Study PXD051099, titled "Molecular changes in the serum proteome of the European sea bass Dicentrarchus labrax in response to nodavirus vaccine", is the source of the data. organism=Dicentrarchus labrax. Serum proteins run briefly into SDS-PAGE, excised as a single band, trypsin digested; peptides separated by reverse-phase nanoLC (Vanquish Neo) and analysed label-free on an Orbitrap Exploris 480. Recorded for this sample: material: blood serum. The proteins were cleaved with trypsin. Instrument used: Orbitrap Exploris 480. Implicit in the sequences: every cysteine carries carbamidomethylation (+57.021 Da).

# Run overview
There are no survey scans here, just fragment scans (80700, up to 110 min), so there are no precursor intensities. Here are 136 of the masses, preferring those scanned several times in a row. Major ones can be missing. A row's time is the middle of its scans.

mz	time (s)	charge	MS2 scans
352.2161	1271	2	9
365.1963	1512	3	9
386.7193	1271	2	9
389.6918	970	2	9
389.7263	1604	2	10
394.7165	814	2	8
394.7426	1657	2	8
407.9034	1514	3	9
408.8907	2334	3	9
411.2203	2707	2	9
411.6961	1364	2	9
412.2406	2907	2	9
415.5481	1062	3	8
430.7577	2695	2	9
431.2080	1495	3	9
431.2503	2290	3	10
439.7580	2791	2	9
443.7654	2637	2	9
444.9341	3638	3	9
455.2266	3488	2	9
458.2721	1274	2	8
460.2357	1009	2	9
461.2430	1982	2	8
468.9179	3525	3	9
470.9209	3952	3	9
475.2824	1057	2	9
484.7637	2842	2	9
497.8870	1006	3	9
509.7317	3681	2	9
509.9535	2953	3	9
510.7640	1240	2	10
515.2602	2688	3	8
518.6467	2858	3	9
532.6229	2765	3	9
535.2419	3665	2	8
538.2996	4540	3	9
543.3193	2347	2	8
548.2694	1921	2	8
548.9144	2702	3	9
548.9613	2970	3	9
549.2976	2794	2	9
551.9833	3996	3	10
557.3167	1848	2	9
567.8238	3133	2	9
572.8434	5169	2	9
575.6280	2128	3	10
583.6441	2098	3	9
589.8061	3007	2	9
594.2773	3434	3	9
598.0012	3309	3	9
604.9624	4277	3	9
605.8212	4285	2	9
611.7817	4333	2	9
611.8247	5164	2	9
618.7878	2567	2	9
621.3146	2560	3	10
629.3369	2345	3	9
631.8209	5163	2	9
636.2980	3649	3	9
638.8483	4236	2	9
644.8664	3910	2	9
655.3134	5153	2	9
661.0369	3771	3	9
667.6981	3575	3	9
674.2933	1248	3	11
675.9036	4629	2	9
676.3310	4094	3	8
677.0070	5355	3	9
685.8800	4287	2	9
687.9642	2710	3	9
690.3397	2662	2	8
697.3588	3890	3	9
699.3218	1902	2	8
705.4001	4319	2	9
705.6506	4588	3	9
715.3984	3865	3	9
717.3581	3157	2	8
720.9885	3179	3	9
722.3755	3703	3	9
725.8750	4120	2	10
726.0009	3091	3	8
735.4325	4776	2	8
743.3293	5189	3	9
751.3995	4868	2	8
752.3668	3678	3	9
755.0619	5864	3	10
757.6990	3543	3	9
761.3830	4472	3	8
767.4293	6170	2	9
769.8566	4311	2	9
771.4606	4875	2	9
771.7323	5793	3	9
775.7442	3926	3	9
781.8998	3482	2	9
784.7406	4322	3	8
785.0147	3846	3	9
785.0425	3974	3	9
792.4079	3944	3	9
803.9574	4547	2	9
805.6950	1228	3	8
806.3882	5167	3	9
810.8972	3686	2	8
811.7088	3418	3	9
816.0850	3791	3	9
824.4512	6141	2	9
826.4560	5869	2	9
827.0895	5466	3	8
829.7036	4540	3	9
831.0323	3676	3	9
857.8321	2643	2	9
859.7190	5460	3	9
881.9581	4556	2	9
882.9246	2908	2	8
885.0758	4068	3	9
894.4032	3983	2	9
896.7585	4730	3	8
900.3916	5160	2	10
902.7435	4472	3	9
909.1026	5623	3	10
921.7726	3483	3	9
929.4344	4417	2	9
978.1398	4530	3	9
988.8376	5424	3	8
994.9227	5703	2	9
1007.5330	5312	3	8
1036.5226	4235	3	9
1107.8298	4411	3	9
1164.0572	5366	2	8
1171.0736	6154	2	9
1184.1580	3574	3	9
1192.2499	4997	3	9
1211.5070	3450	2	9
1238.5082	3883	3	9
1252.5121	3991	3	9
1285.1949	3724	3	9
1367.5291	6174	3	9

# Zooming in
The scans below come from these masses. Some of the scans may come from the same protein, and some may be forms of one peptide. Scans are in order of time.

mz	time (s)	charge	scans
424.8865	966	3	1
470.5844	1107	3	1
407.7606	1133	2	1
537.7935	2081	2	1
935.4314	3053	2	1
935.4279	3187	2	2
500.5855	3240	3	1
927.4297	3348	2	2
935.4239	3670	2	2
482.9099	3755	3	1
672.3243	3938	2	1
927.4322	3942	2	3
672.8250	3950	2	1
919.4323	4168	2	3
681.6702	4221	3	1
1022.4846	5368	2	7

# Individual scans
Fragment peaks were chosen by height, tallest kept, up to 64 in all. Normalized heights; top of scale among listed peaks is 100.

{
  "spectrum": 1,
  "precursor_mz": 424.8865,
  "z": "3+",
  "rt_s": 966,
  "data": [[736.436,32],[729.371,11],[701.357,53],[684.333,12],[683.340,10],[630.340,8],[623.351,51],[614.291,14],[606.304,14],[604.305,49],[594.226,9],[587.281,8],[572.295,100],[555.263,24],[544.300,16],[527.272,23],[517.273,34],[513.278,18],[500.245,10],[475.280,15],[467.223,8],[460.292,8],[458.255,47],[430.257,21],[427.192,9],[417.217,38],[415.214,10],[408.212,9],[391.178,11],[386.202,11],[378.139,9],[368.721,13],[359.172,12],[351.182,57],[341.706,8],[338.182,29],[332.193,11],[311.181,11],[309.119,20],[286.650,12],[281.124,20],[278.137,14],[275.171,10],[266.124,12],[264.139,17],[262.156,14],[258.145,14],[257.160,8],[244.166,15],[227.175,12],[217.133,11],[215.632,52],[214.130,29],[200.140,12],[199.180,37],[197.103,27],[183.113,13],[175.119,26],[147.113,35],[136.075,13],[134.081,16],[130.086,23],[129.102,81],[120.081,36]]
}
Explained peaks: [(120.081, "immonium F"), (129.102, "y1-H2O"), (130.086, "y1-NH3"), (147.113, "y1"), (197.103, "b2-NH3"), (214.130, "b2"), (257.160, "y2-H2O"), (258.145, "y2-NH3"), (275.171, "y2"), (278.137, "b5-NH3²⁺"), (286.650, "b5²⁺"), (311.181, "b3"), (351.182, "y6²⁺"), (359.172, "internal-PFN"), (386.202, "y3-NH3"), (427.192, "internal-PSNQ"), (430.257, "a4"), (458.255, "b4"), (500.245, "y4-NH3"), (517.273, "y4"), (544.300, "a5"), (555.263, "b5-NH3"), (572.295, "b5"), (587.281, "y5-NH3"), (604.305, "y5"), (684.333, "y6-NH3"), (701.357, "y6")]
Sequence: GRPFNPSNQQK
Confidence in the match: secure, 99%

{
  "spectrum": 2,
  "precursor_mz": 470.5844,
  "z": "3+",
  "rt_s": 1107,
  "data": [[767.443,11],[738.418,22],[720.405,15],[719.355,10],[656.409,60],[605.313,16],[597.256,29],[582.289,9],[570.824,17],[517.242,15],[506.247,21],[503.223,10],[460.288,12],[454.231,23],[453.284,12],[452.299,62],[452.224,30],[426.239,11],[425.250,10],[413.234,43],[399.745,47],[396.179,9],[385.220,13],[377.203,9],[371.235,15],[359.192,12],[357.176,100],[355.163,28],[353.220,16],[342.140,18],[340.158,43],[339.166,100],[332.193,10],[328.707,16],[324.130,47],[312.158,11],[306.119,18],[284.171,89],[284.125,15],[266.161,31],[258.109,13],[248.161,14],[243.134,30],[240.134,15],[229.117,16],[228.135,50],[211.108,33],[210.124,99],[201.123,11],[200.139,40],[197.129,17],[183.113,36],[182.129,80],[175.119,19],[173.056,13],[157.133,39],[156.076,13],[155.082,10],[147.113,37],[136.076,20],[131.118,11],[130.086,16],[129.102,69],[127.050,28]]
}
Explained peaks: [(129.102, "y1-H2O"), (130.086, "y1-NH3"), (147.113, "y1"), (173.056, "b2"), (328.707, "y6²⁺"), (332.193, "y3"), (413.234, "y12³⁺"), (460.288, "y4"), (570.824, "y11²⁺"), (656.409, "y6"), (767.443, "y7-NH3")]
Sequence: GDPGEAVQPVKGQK
Confidence in the match: probable, 90%

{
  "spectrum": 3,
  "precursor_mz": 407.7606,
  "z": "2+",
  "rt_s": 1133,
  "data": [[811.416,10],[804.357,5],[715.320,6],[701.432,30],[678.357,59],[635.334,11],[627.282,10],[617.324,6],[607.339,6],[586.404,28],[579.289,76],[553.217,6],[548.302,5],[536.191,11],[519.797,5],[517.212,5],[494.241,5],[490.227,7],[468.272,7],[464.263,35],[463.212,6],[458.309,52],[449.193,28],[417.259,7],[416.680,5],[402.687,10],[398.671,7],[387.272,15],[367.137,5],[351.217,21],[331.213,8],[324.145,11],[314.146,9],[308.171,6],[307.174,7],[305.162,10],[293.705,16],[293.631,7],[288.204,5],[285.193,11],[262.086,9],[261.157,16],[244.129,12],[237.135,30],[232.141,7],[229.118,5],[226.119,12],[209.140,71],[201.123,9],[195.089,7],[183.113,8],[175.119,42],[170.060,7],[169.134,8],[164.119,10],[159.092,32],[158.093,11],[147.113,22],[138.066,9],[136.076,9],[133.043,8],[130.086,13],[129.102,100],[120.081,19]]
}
Explained peaks: [(158.093, "y1-NH3"), (175.119, "y1"), (201.123, "a2"), (229.118, "b2"), (285.193, "y5-NH3²⁺"), (288.204, "y2"), (293.705, "y5²⁺"), (351.217, "y6²⁺"), (387.272, "y3"), (458.309, "y4"), (586.404, "y5"), (701.432, "y6")]
Sequence: LDKAVIR
Confidence in the match: secure, 99%
Another precursor seems to contribute: RLFMSHGGCR, 3+, precursor 407.53. Ions: b3 417.259, y4 449.193, b4 548.302, b5 635.334

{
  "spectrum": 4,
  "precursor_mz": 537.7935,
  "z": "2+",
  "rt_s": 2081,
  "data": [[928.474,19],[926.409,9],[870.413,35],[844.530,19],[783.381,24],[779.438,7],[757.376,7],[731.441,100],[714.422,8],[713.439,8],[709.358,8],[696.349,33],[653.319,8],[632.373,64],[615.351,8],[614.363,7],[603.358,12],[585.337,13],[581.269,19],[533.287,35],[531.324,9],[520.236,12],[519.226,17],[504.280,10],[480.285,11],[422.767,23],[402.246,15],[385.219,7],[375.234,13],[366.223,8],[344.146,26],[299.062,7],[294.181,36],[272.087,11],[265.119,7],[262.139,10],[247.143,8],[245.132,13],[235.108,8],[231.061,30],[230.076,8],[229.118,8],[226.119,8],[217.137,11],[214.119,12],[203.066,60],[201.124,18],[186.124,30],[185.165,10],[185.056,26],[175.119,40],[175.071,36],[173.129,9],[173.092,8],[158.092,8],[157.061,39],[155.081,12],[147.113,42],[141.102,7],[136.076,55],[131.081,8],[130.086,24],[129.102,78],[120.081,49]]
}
Explained peaks: [(129.102, "y1-H2O"), (130.086, "y1-NH3"), (147.113, "y1"), (203.066, "a2"), (231.061, "b2"), (262.139, "y2"), (344.146, "b3"), (366.223, "y6²⁺"), (385.219, "internal-RLD"), (422.767, "y7²⁺"), (531.324, "y4"), (614.363, "y5-H2O"), (615.351, "y5-NH3"), (632.373, "y5"), (731.441, "y6"), (844.530, "y7"), (928.474, "b8")]
Sequence: DDIVTRLDK
Confidence in the match: secure, 99%
Another precursor seems to contribute: SDSSYMNIR, 2+, precursor 536.74. Ions: y1 175.119, y3 402.246, y4 533.287, y5 696.349, y6 783.381, y7 870.413

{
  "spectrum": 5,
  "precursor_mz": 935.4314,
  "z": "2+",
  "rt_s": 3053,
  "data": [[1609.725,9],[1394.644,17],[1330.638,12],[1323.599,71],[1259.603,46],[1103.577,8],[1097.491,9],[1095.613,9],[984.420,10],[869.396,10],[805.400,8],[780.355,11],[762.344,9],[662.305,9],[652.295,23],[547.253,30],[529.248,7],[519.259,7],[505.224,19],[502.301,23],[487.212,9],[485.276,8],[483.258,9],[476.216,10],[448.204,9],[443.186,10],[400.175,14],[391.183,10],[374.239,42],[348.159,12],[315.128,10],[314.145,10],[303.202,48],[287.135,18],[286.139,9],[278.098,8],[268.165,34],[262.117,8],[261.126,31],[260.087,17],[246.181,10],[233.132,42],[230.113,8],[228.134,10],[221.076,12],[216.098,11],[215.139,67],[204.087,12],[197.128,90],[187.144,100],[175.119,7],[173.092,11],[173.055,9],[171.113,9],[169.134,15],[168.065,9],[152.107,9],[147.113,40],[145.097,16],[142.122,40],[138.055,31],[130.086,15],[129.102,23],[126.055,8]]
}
Explained peaks: [(175.119, "y1"), (197.128, "b2-CH4SO"), (233.132, "a2"), (261.126, "b2"), (287.135, "internal-SQA"), (348.159, "b3"), (476.216, "b4"), (483.258, "b5-CH4SO"), (519.259, "a5"), (529.248, "b5-H2O"), (547.253, "b5"), (662.305, "y11²⁺"), (869.396, "y7"), (984.420, "y8"), (1259.603, "y11-CH4SO"), (1323.599, "y11"), (1330.638, "y12-CH4SO"), (1394.644, "y12"), (1609.725, "y14")]
Sequence: M(+15.99)ISQAPELDTAM(+15.99)NFNR
Confidence in the match: secure, 99%

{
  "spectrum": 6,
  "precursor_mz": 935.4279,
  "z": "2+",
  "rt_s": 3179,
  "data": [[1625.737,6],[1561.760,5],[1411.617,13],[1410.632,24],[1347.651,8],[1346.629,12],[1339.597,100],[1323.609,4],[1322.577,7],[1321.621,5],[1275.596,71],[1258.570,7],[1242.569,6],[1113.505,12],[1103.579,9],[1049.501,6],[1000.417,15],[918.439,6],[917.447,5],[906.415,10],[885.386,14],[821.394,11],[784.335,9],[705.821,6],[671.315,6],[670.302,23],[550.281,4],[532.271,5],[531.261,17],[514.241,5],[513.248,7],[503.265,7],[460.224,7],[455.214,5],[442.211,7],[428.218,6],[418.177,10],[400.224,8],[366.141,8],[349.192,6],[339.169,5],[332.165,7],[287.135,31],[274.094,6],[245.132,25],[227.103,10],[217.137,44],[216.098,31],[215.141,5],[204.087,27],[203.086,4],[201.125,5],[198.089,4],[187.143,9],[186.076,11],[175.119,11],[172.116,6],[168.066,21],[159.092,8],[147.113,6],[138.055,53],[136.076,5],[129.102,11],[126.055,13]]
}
Explained peaks: [(175.119, "y1"), (198.089, "internal-SQ-H2O"), (201.125, "internal-IS"), (216.098, "internal-SQ"), (217.137, "a2"), (227.103, "internal-PE"), (245.132, "b2"), (287.135, "internal-SQA"), (332.165, "b3"), (442.211, "b4-H2O"), (455.214, "internal-PELD"), (460.224, "b4"), (503.265, "a5"), (513.248, "b5-H2O"), (531.261, "b5"), (670.302, "y11²⁺"), (705.821, "y12²⁺"), (784.335, "y6"), (885.386, "y7"), (1000.417, "y8"), (1113.505, "y9"), (1322.577, "y11-NH3"), (1339.597, "y11"), (1410.632, "y12"), (1625.737, "y14")]
Sequence: MISQAPELDTAM(+31.99)NFNR
Confidence in the match: probable, 90%

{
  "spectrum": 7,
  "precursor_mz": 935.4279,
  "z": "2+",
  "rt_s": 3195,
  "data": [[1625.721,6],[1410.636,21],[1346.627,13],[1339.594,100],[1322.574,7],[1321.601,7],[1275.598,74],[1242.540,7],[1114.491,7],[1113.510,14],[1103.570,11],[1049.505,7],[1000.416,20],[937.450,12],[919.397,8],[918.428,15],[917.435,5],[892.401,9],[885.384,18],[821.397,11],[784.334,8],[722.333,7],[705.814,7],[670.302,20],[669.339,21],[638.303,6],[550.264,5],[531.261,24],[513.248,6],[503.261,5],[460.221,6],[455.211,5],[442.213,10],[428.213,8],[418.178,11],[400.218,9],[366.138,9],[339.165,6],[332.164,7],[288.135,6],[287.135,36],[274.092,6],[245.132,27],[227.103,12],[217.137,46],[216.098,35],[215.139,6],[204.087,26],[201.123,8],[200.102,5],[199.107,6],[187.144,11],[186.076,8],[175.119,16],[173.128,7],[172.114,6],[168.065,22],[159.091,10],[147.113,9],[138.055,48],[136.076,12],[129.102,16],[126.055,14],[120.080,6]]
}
Same precursor as scan 6 and at about the same time. Shared peaks include that scan's y7, y8, y9, y11, y11²⁺, y12, y12²⁺ and y14.
Explained peaks: [(120.080, "immonium F"), (173.128, "internal-IS-CO"), (175.119, "y1"), (199.107, "internal-PE-CO"), (200.102, "internal-QA"), (201.123, "internal-IS"), (216.098, "internal-SQ"), (217.137, "a2"), (227.103, "internal-PE"), (245.132, "b2"), (287.135, "internal-SQA"), (332.164, "b3"), (400.218, "internal-ISQA"), (442.213, "b4-H2O"), (455.211, "internal-PELD"), (460.221, "b4"), (503.261, "a5"), (513.248, "b5-H2O"), (531.261, "b5"), (670.302, "y11²⁺"), (705.814, "y12²⁺"), (784.334, "y6"), (885.384, "y7"), (1000.416, "y8"), (1113.510, "y9"), (1242.540, "y10"), (1321.601, "y11-H2O"), (1322.574, "y11-NH3"), (1339.594, "y11"), (1410.636, "y12"), (1625.721, "y14")]
Sequence: MISQAPELDTAM(+31.99)NFNR
Confidence in the match: probable, 90%

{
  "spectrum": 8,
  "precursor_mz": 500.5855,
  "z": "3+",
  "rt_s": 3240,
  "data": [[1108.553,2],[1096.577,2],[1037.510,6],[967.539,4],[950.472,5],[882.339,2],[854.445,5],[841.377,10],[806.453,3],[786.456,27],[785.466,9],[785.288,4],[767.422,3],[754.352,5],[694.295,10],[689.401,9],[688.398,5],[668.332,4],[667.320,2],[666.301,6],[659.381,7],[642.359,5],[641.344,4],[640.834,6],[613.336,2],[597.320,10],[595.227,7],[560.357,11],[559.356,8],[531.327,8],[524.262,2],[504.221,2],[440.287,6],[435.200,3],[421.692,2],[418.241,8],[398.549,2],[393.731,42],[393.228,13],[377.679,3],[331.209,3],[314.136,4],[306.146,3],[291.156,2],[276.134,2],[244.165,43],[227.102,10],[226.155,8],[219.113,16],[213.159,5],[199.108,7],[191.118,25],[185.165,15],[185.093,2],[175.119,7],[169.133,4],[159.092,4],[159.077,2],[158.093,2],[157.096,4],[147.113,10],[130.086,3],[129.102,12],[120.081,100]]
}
Explained peaks: [(120.081, "immonium F"), (158.093, "y1-NH3"), (175.119, "y1"), (331.209, "y3"), (418.241, "y4"), (435.200, "b3"), (531.327, "y5"), (595.227, "b4"), (642.359, "y6-NH3"), (659.381, "y6"), (666.301, "a5"), (694.295, "b5"), (806.453, "y7"), (841.377, "b6")]
Sequence: RYDCVFQLSGVR
Confidence in the match: secure, 99%

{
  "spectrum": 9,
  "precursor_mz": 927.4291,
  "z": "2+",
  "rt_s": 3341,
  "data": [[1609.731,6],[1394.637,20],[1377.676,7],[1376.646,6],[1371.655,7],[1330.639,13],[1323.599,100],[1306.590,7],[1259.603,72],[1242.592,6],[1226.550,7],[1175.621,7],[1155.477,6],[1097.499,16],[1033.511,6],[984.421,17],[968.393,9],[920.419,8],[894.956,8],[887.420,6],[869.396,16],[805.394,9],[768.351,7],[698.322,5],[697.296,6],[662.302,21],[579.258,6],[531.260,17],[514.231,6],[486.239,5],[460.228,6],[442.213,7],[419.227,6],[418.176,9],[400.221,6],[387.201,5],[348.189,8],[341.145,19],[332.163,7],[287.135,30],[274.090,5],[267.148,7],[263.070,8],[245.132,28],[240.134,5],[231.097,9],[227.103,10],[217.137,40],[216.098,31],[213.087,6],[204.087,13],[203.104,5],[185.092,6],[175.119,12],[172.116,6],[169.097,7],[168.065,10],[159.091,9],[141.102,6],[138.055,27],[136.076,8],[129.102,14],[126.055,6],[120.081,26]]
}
Relative to scan 5, this peptide measures about 16.00 Da lighter. Shared peaks include scan 5's y1, y7, y8, y11, y11²⁺, y12 and y14. Moved by the same mass: that scan's b3 to 332.163, b5 to 531.260.
Explained peaks: [(120.081, "immonium F"), (141.102, "internal-AP-CO"), (169.097, "internal-AP"), (175.119, "y1"), (216.098, "internal-SQ"), (217.137, "a2"), (227.103, "internal-PE"), (245.132, "b2"), (287.135, "internal-SQA"), (332.163, "b3"), (400.221, "internal-ISQA"), (442.213, "b4-H2O"), (460.228, "b4"), (514.231, "b5-NH3"), (531.260, "b5"), (662.302, "y11²⁺"), (768.351, "y6"), (805.394, "y7-CH4SO"), (869.396, "y7"), (920.419, "y8-CH4SO"), (984.421, "y8"), (1033.511, "y9-CH4SO"), (1097.499, "y9"), (1226.550, "y10"), (1259.603, "y11-CH4SO"), (1306.590, "y11-NH3"), (1323.599, "y11"), (1330.639, "y12-CH4SO"), (1394.637, "y12"), (1609.731, "y14")]
Sequence: MISQAPELDTAM(+15.99)NFNR
Confidence in the match: secure, 99%

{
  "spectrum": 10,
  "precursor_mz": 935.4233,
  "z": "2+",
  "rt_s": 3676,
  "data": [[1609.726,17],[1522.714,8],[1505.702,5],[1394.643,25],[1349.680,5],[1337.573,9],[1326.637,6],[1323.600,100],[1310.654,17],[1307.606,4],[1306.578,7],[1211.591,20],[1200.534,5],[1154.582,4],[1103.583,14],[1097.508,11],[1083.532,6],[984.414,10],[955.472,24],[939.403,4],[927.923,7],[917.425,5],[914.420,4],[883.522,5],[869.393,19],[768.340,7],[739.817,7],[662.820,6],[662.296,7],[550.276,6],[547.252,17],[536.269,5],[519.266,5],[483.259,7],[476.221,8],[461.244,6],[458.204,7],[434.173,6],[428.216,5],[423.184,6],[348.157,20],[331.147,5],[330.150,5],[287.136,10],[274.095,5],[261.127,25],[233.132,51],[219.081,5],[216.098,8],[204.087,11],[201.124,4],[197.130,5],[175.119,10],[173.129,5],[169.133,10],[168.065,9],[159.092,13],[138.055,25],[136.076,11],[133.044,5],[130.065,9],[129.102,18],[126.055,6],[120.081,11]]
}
Same precursor as scan 5, but 10 min later. Shared peaks include that scan's b5, y1, y7, y8, y11, y11²⁺, y12 and y14.
Explained peaks: [(120.081, "immonium F"), (173.129, "internal-IS-CO"), (175.119, "y1"), (197.130, "b2-CH4SO"), (201.124, "internal-IS"), (216.098, "internal-SQ"), (219.081, "internal-AM(+15.99)"), (233.132, "a2"), (261.127, "b2"), (287.136, "internal-SQA"), (330.150, "b3-H2O"), (348.157, "b3"), (434.173, "internal-TAM(+15.99)N"), (458.204, "b4-H2O"), (476.221, "b4"), (483.259, "b5-CH4SO"), (547.252, "b5"), (550.276, "y4"), (662.296, "y11²⁺"), (768.340, "y6"), (869.393, "y7"), (984.414, "y8"), (1097.508, "y9"), (1306.578, "y11-NH3"), (1323.600, "y11"), (1394.643, "y12"), (1522.714, "y13"), (1609.726, "y14")]
Sequence: M(+15.99)ISQAPELDTAM(+15.99)NFNR
Confidence in the match: secure, 99%

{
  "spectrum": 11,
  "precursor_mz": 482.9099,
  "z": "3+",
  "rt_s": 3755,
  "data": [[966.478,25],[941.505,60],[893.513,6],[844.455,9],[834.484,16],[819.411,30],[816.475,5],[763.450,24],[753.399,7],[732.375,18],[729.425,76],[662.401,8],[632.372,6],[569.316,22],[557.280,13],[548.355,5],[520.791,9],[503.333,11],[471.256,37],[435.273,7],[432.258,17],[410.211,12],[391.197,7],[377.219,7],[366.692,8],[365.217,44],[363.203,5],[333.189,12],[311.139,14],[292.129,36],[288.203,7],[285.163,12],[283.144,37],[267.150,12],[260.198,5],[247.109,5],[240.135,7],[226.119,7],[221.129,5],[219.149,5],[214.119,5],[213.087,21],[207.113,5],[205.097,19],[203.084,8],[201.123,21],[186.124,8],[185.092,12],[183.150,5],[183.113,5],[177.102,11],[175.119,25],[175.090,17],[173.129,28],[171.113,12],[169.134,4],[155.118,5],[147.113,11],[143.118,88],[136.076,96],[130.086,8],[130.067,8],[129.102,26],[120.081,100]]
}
Explained peaks: [(120.081, "immonium F"), (136.076, "immonium Y"), (143.118, "a2"), (171.113, "b2"), (175.119, "y1"), (283.144, "internal-YF-CO"), (285.163, "y5²⁺"), (311.139, "internal-YF"), (333.189, "y3"), (366.692, "y6²⁺"), (410.211, "y7²⁺"), (432.258, "y4"), (557.280, "y9²⁺"), (569.316, "y5"), (732.375, "y6"), (819.411, "y7"), (966.478, "y8")]
Sequence: GIYFFSYHVSAR
Confidence in the match: secure, 99%

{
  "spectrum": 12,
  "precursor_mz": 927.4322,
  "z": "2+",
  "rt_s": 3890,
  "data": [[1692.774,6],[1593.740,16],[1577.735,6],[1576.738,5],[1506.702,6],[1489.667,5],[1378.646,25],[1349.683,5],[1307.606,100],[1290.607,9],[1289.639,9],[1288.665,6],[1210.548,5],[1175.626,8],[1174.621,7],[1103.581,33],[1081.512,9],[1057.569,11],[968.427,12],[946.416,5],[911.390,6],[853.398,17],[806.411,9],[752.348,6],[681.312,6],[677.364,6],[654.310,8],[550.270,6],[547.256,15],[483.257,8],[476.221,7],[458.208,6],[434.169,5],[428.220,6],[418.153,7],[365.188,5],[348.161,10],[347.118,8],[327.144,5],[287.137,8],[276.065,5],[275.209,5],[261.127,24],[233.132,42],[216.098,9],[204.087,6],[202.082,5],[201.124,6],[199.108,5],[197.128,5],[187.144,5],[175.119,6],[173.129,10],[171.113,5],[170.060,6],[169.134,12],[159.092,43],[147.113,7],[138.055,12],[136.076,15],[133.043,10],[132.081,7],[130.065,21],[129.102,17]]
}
Against scan 10, the neutral mass is about 15.98 Da lighter. The peaks in common include that scan's b2, b3, b4, b5, y1 and y4. Shifted by that mass: scan 10's y6 to 752.348, y7 to 853.398, y8 to 968.427, y9 to 1081.512, y11 to 1307.606.
Explained peaks: [(173.129, "internal-IS-CO"), (175.119, "y1"), (197.128, "b2-CH4SO"), (201.124, "internal-IS"), (216.098, "internal-SQ"), (233.132, "a2"), (261.127, "b2"), (287.137, "internal-SQA"), (348.161, "b3"), (458.208, "b4-H2O"), (476.221, "b4"), (483.257, "b5-CH4SO"), (547.256, "b5"), (550.270, "y4"), (654.310, "y11²⁺"), (681.312, "y5"), (752.348, "y6"), (853.398, "y7"), (968.427, "y8"), (1081.512, "y9"), (1210.548, "y10"), (1307.606, "y11"), (1378.646, "y12"), (1489.667, "y13-NH3"), (1506.702, "y13"), (1593.740, "y14")]
Sequence: M(+15.99)ISQAPELDTAMNFNR
Confidence in the match: secure, 99%

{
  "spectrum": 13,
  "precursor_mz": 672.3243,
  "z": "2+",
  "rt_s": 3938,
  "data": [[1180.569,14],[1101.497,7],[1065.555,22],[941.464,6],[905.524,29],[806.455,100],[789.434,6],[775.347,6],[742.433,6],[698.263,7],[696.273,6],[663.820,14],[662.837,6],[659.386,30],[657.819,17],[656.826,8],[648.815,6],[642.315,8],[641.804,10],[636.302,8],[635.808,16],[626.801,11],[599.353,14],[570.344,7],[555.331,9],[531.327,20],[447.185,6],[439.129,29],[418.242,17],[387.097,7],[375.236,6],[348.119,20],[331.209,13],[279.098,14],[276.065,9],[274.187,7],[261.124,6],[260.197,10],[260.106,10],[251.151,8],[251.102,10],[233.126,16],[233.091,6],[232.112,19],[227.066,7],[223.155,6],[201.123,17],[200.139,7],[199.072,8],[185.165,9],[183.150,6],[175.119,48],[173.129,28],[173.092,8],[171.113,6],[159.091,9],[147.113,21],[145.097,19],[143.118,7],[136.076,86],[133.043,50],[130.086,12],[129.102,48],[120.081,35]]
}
Compared with scan 8, the neutral mass is about 156.10 Da lighter. Recurring here: that scan's y1, y3, y4, y5, y6 and y7. Moved by the same mass: that scan's b3 to 279.098 (b2 here), b4 to 439.129 (b3 here).
Explained peaks: [(120.081, "immonium F"), (133.043, "immonium C(cam)"), (136.076, "immonium Y"), (173.129, "internal-LS-CO"), (175.119, "y1"), (201.123, "internal-LS"), (232.112, "internal-CV-CO"), (251.102, "a2"), (260.106, "internal-CV"), (274.187, "y2"), (276.065, "internal-DC"), (279.098, "b2"), (331.209, "y3"), (418.242, "y4"), (439.129, "b3"), (531.327, "y5"), (659.386, "y6"), (789.434, "y7-NH3"), (806.455, "y7"), (905.524, "y8"), (1065.555, "y9"), (1180.569, "y10")]
Sequence: YDCVFQLSGVR
Confidence in the match: secure, 99%

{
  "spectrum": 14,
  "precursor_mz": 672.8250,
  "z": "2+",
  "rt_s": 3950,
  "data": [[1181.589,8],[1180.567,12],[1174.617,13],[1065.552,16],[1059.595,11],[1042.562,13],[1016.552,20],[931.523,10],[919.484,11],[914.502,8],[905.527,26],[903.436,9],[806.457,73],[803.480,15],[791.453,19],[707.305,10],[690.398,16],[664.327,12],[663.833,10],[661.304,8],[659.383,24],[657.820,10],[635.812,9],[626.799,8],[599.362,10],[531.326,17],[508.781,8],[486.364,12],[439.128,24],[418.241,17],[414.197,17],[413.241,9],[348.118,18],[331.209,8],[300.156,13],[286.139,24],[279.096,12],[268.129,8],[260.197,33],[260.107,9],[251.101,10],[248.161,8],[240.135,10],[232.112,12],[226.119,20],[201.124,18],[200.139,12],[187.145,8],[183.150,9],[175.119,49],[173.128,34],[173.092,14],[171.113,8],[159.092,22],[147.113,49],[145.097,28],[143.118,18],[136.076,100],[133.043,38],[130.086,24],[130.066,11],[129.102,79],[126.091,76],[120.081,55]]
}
Explained peaks: [(120.081, "immonium F"), (133.043, "immonium C(cam)"), (136.076, "immonium Y"), (175.119, "y1"), (251.101, "a2"), (279.096, "b2"), (331.209, "y3"), (418.241, "y4"), (439.128, "b3"), (531.326, "y5"), (659.383, "y6"), (806.457, "y7"), (905.527, "y8"), (1065.552, "y9")]
Sequence: YDCVFQLSGVR picked at isotope +1
Confidence in the match: secure, 99%

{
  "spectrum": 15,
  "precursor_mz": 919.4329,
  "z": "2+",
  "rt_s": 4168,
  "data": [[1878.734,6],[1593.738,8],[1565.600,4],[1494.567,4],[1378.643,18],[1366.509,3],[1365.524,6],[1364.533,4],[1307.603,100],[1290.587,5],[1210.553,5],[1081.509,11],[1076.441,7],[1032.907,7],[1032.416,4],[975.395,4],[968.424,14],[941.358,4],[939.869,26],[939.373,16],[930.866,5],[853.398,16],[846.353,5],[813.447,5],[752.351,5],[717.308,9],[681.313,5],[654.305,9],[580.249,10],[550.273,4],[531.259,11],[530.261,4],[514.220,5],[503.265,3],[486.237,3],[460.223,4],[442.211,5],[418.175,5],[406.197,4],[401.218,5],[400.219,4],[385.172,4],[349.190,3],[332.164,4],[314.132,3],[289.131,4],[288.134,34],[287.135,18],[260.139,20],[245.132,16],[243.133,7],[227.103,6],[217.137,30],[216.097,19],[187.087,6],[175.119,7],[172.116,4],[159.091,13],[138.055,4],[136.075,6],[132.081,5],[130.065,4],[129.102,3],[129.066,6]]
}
Against scan 9, the neutral mass is about 15.99 Da lighter. Shared peaks include scan 9's b2, b3, b4, b5 and y1. Shifted by that mass: scan 9's y6 to 752.351, y7 to 853.398, y8 to 968.424, y9 to 1081.509, y10 to 1210.553.
Explained peaks: [(175.119, "y1"), (216.097, "internal-SQ"), (217.137, "a2"), (227.103, "internal-PE"), (243.133, "internal-EL"), (245.132, "b2"), (287.135, "internal-SQA"), (332.164, "b3"), (400.219, "internal-ISQA"), (418.175, "internal-TAMN"), (442.211, "b4-H2O"), (460.223, "b4"), (503.265, "a5"), (531.259, "b5"), (550.273, "y4"), (654.305, "y11²⁺"), (681.313, "y5"), (752.351, "y6"), (853.398, "y7"), (968.424, "y8"), (1081.509, "y9"), (1210.553, "y10"), (1290.587, "y11-NH3"), (1307.603, "y11"), (1378.643, "y12"), (1593.738, "y14")]
Sequence: MISQAPELDTAMNFNR
Confidence in the match: secure, 99%

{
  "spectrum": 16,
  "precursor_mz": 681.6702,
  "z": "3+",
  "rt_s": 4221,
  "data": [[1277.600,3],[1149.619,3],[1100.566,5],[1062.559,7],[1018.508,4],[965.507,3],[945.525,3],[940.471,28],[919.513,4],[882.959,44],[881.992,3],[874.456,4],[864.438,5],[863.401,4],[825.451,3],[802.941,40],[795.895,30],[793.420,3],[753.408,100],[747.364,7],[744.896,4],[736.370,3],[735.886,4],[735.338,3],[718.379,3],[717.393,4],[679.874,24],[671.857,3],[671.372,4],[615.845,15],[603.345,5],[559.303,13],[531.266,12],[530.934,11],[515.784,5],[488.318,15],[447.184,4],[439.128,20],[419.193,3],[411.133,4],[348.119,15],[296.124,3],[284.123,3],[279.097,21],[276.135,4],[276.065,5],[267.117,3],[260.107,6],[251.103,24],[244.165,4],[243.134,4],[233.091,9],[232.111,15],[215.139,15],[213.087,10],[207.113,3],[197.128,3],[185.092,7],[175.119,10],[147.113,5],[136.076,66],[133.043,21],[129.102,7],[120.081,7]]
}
Against scan 13, the neutral mass is about 699.35 Da heavier. Shared peaks include scan 13's b2, b3 and y1.
Explained peaks: [(120.081, "immonium F"), (133.043, "immonium C(cam)"), (136.076, "immonium Y"), (175.119, "y1"), (232.111, "internal-CV-CO"), (251.103, "a2"), (260.107, "internal-CV"), (276.065, "internal-DC"), (276.135, "internal-FQ"), (279.097, "b2"), (411.133, "a3"), (439.128, "b3"), (488.318, "y4"), (515.784, "y9²⁺"), (559.303, "y10²⁺"), (603.345, "y5"), (615.845, "y11²⁺"), (679.874, "y12²⁺"), (718.379, "y6"), (744.896, "y13-NH3²⁺"), (753.408, "y13²⁺"), (802.941, "y14²⁺"), (882.959, "y15²⁺"), (940.471, "y16²⁺"), (1100.566, "y10-NH3")]
Sequence: YDCVFQLSGVRDDIVTR
Confidence in the match: secure, 99%
Another precursor seems to contribute: HTLNVDITSPTFTDVNLR, 3+, precursor 681.69. Ions: y6 717.393, b7 793.420, y8 965.507, y9 1062.559

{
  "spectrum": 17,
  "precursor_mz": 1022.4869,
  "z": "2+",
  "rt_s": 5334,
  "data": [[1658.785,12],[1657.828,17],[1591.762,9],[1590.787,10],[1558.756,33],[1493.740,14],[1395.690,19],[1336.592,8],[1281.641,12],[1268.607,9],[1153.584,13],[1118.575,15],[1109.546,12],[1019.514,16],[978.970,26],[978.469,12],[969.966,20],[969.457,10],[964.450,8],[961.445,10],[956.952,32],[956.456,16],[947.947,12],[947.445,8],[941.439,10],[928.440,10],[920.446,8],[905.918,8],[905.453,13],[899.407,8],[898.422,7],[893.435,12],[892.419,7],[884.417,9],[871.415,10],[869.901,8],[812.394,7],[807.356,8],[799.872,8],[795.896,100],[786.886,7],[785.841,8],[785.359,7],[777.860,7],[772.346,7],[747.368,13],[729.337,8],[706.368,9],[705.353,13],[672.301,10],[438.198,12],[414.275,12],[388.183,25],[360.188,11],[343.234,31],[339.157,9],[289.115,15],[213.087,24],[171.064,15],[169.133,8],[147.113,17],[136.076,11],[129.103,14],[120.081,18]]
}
Explained peaks: none made
Sequence: no peptide assigned

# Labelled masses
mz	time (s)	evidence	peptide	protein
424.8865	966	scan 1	GRPFNPSNQQK	c1qb
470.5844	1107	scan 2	GDPGEAVQPVKGQK	c1qb
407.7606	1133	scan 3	LDKAVIR	MHC class I antigen (K9J904)
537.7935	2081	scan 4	DDIVTRLDK	MHC class I antigen (K9J904)
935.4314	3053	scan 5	M(+15.99)ISQAPELDTAM(+15.99)NFNR	c1qb
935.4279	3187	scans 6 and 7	MISQAPELDTAM(+31.99)NFNR	c1qb
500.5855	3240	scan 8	RYDCVFQLSGVR	MHC class I antigen (K9J904)
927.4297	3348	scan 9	MISQAPELDTAM(+15.99)NFNR	c1qb
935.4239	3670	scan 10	M(+15.99)ISQAPELDTAM(+15.99)NFNR	c1qb
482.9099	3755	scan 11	GIYFFSYHVSAR	c1qb
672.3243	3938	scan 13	YDCVFQLSGVR	MHC class I antigen (K9J904)
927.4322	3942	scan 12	M(+15.99)ISQAPELDTAMNFNR	c1qb
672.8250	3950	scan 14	YDCVFQLSGVR picked at isotope +1	MHC class I antigen (K9J904)
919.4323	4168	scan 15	MISQAPELDTAMNFNR	c1qb
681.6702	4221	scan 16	YDCVFQLSGVRDDIVTR	MHC class I antigen (K9J904)
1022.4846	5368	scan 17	unlabelled	-

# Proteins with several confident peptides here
- Scans 1, 2, 5, 6, 7, 9, 10, 11, 12 and 15: 4 peptides of Complement C1q B chain (c1qb, A0A8C4EPF4). These scans cover residues 61-74, 108-118, 126-141 and 167-178 of its 249 residues.
- Scans 3, 4, 8, 13, 14 and 16: 5 peptides of MHC class I antigen (K9J904). These scans cover residues 255-279 of its 288 residues.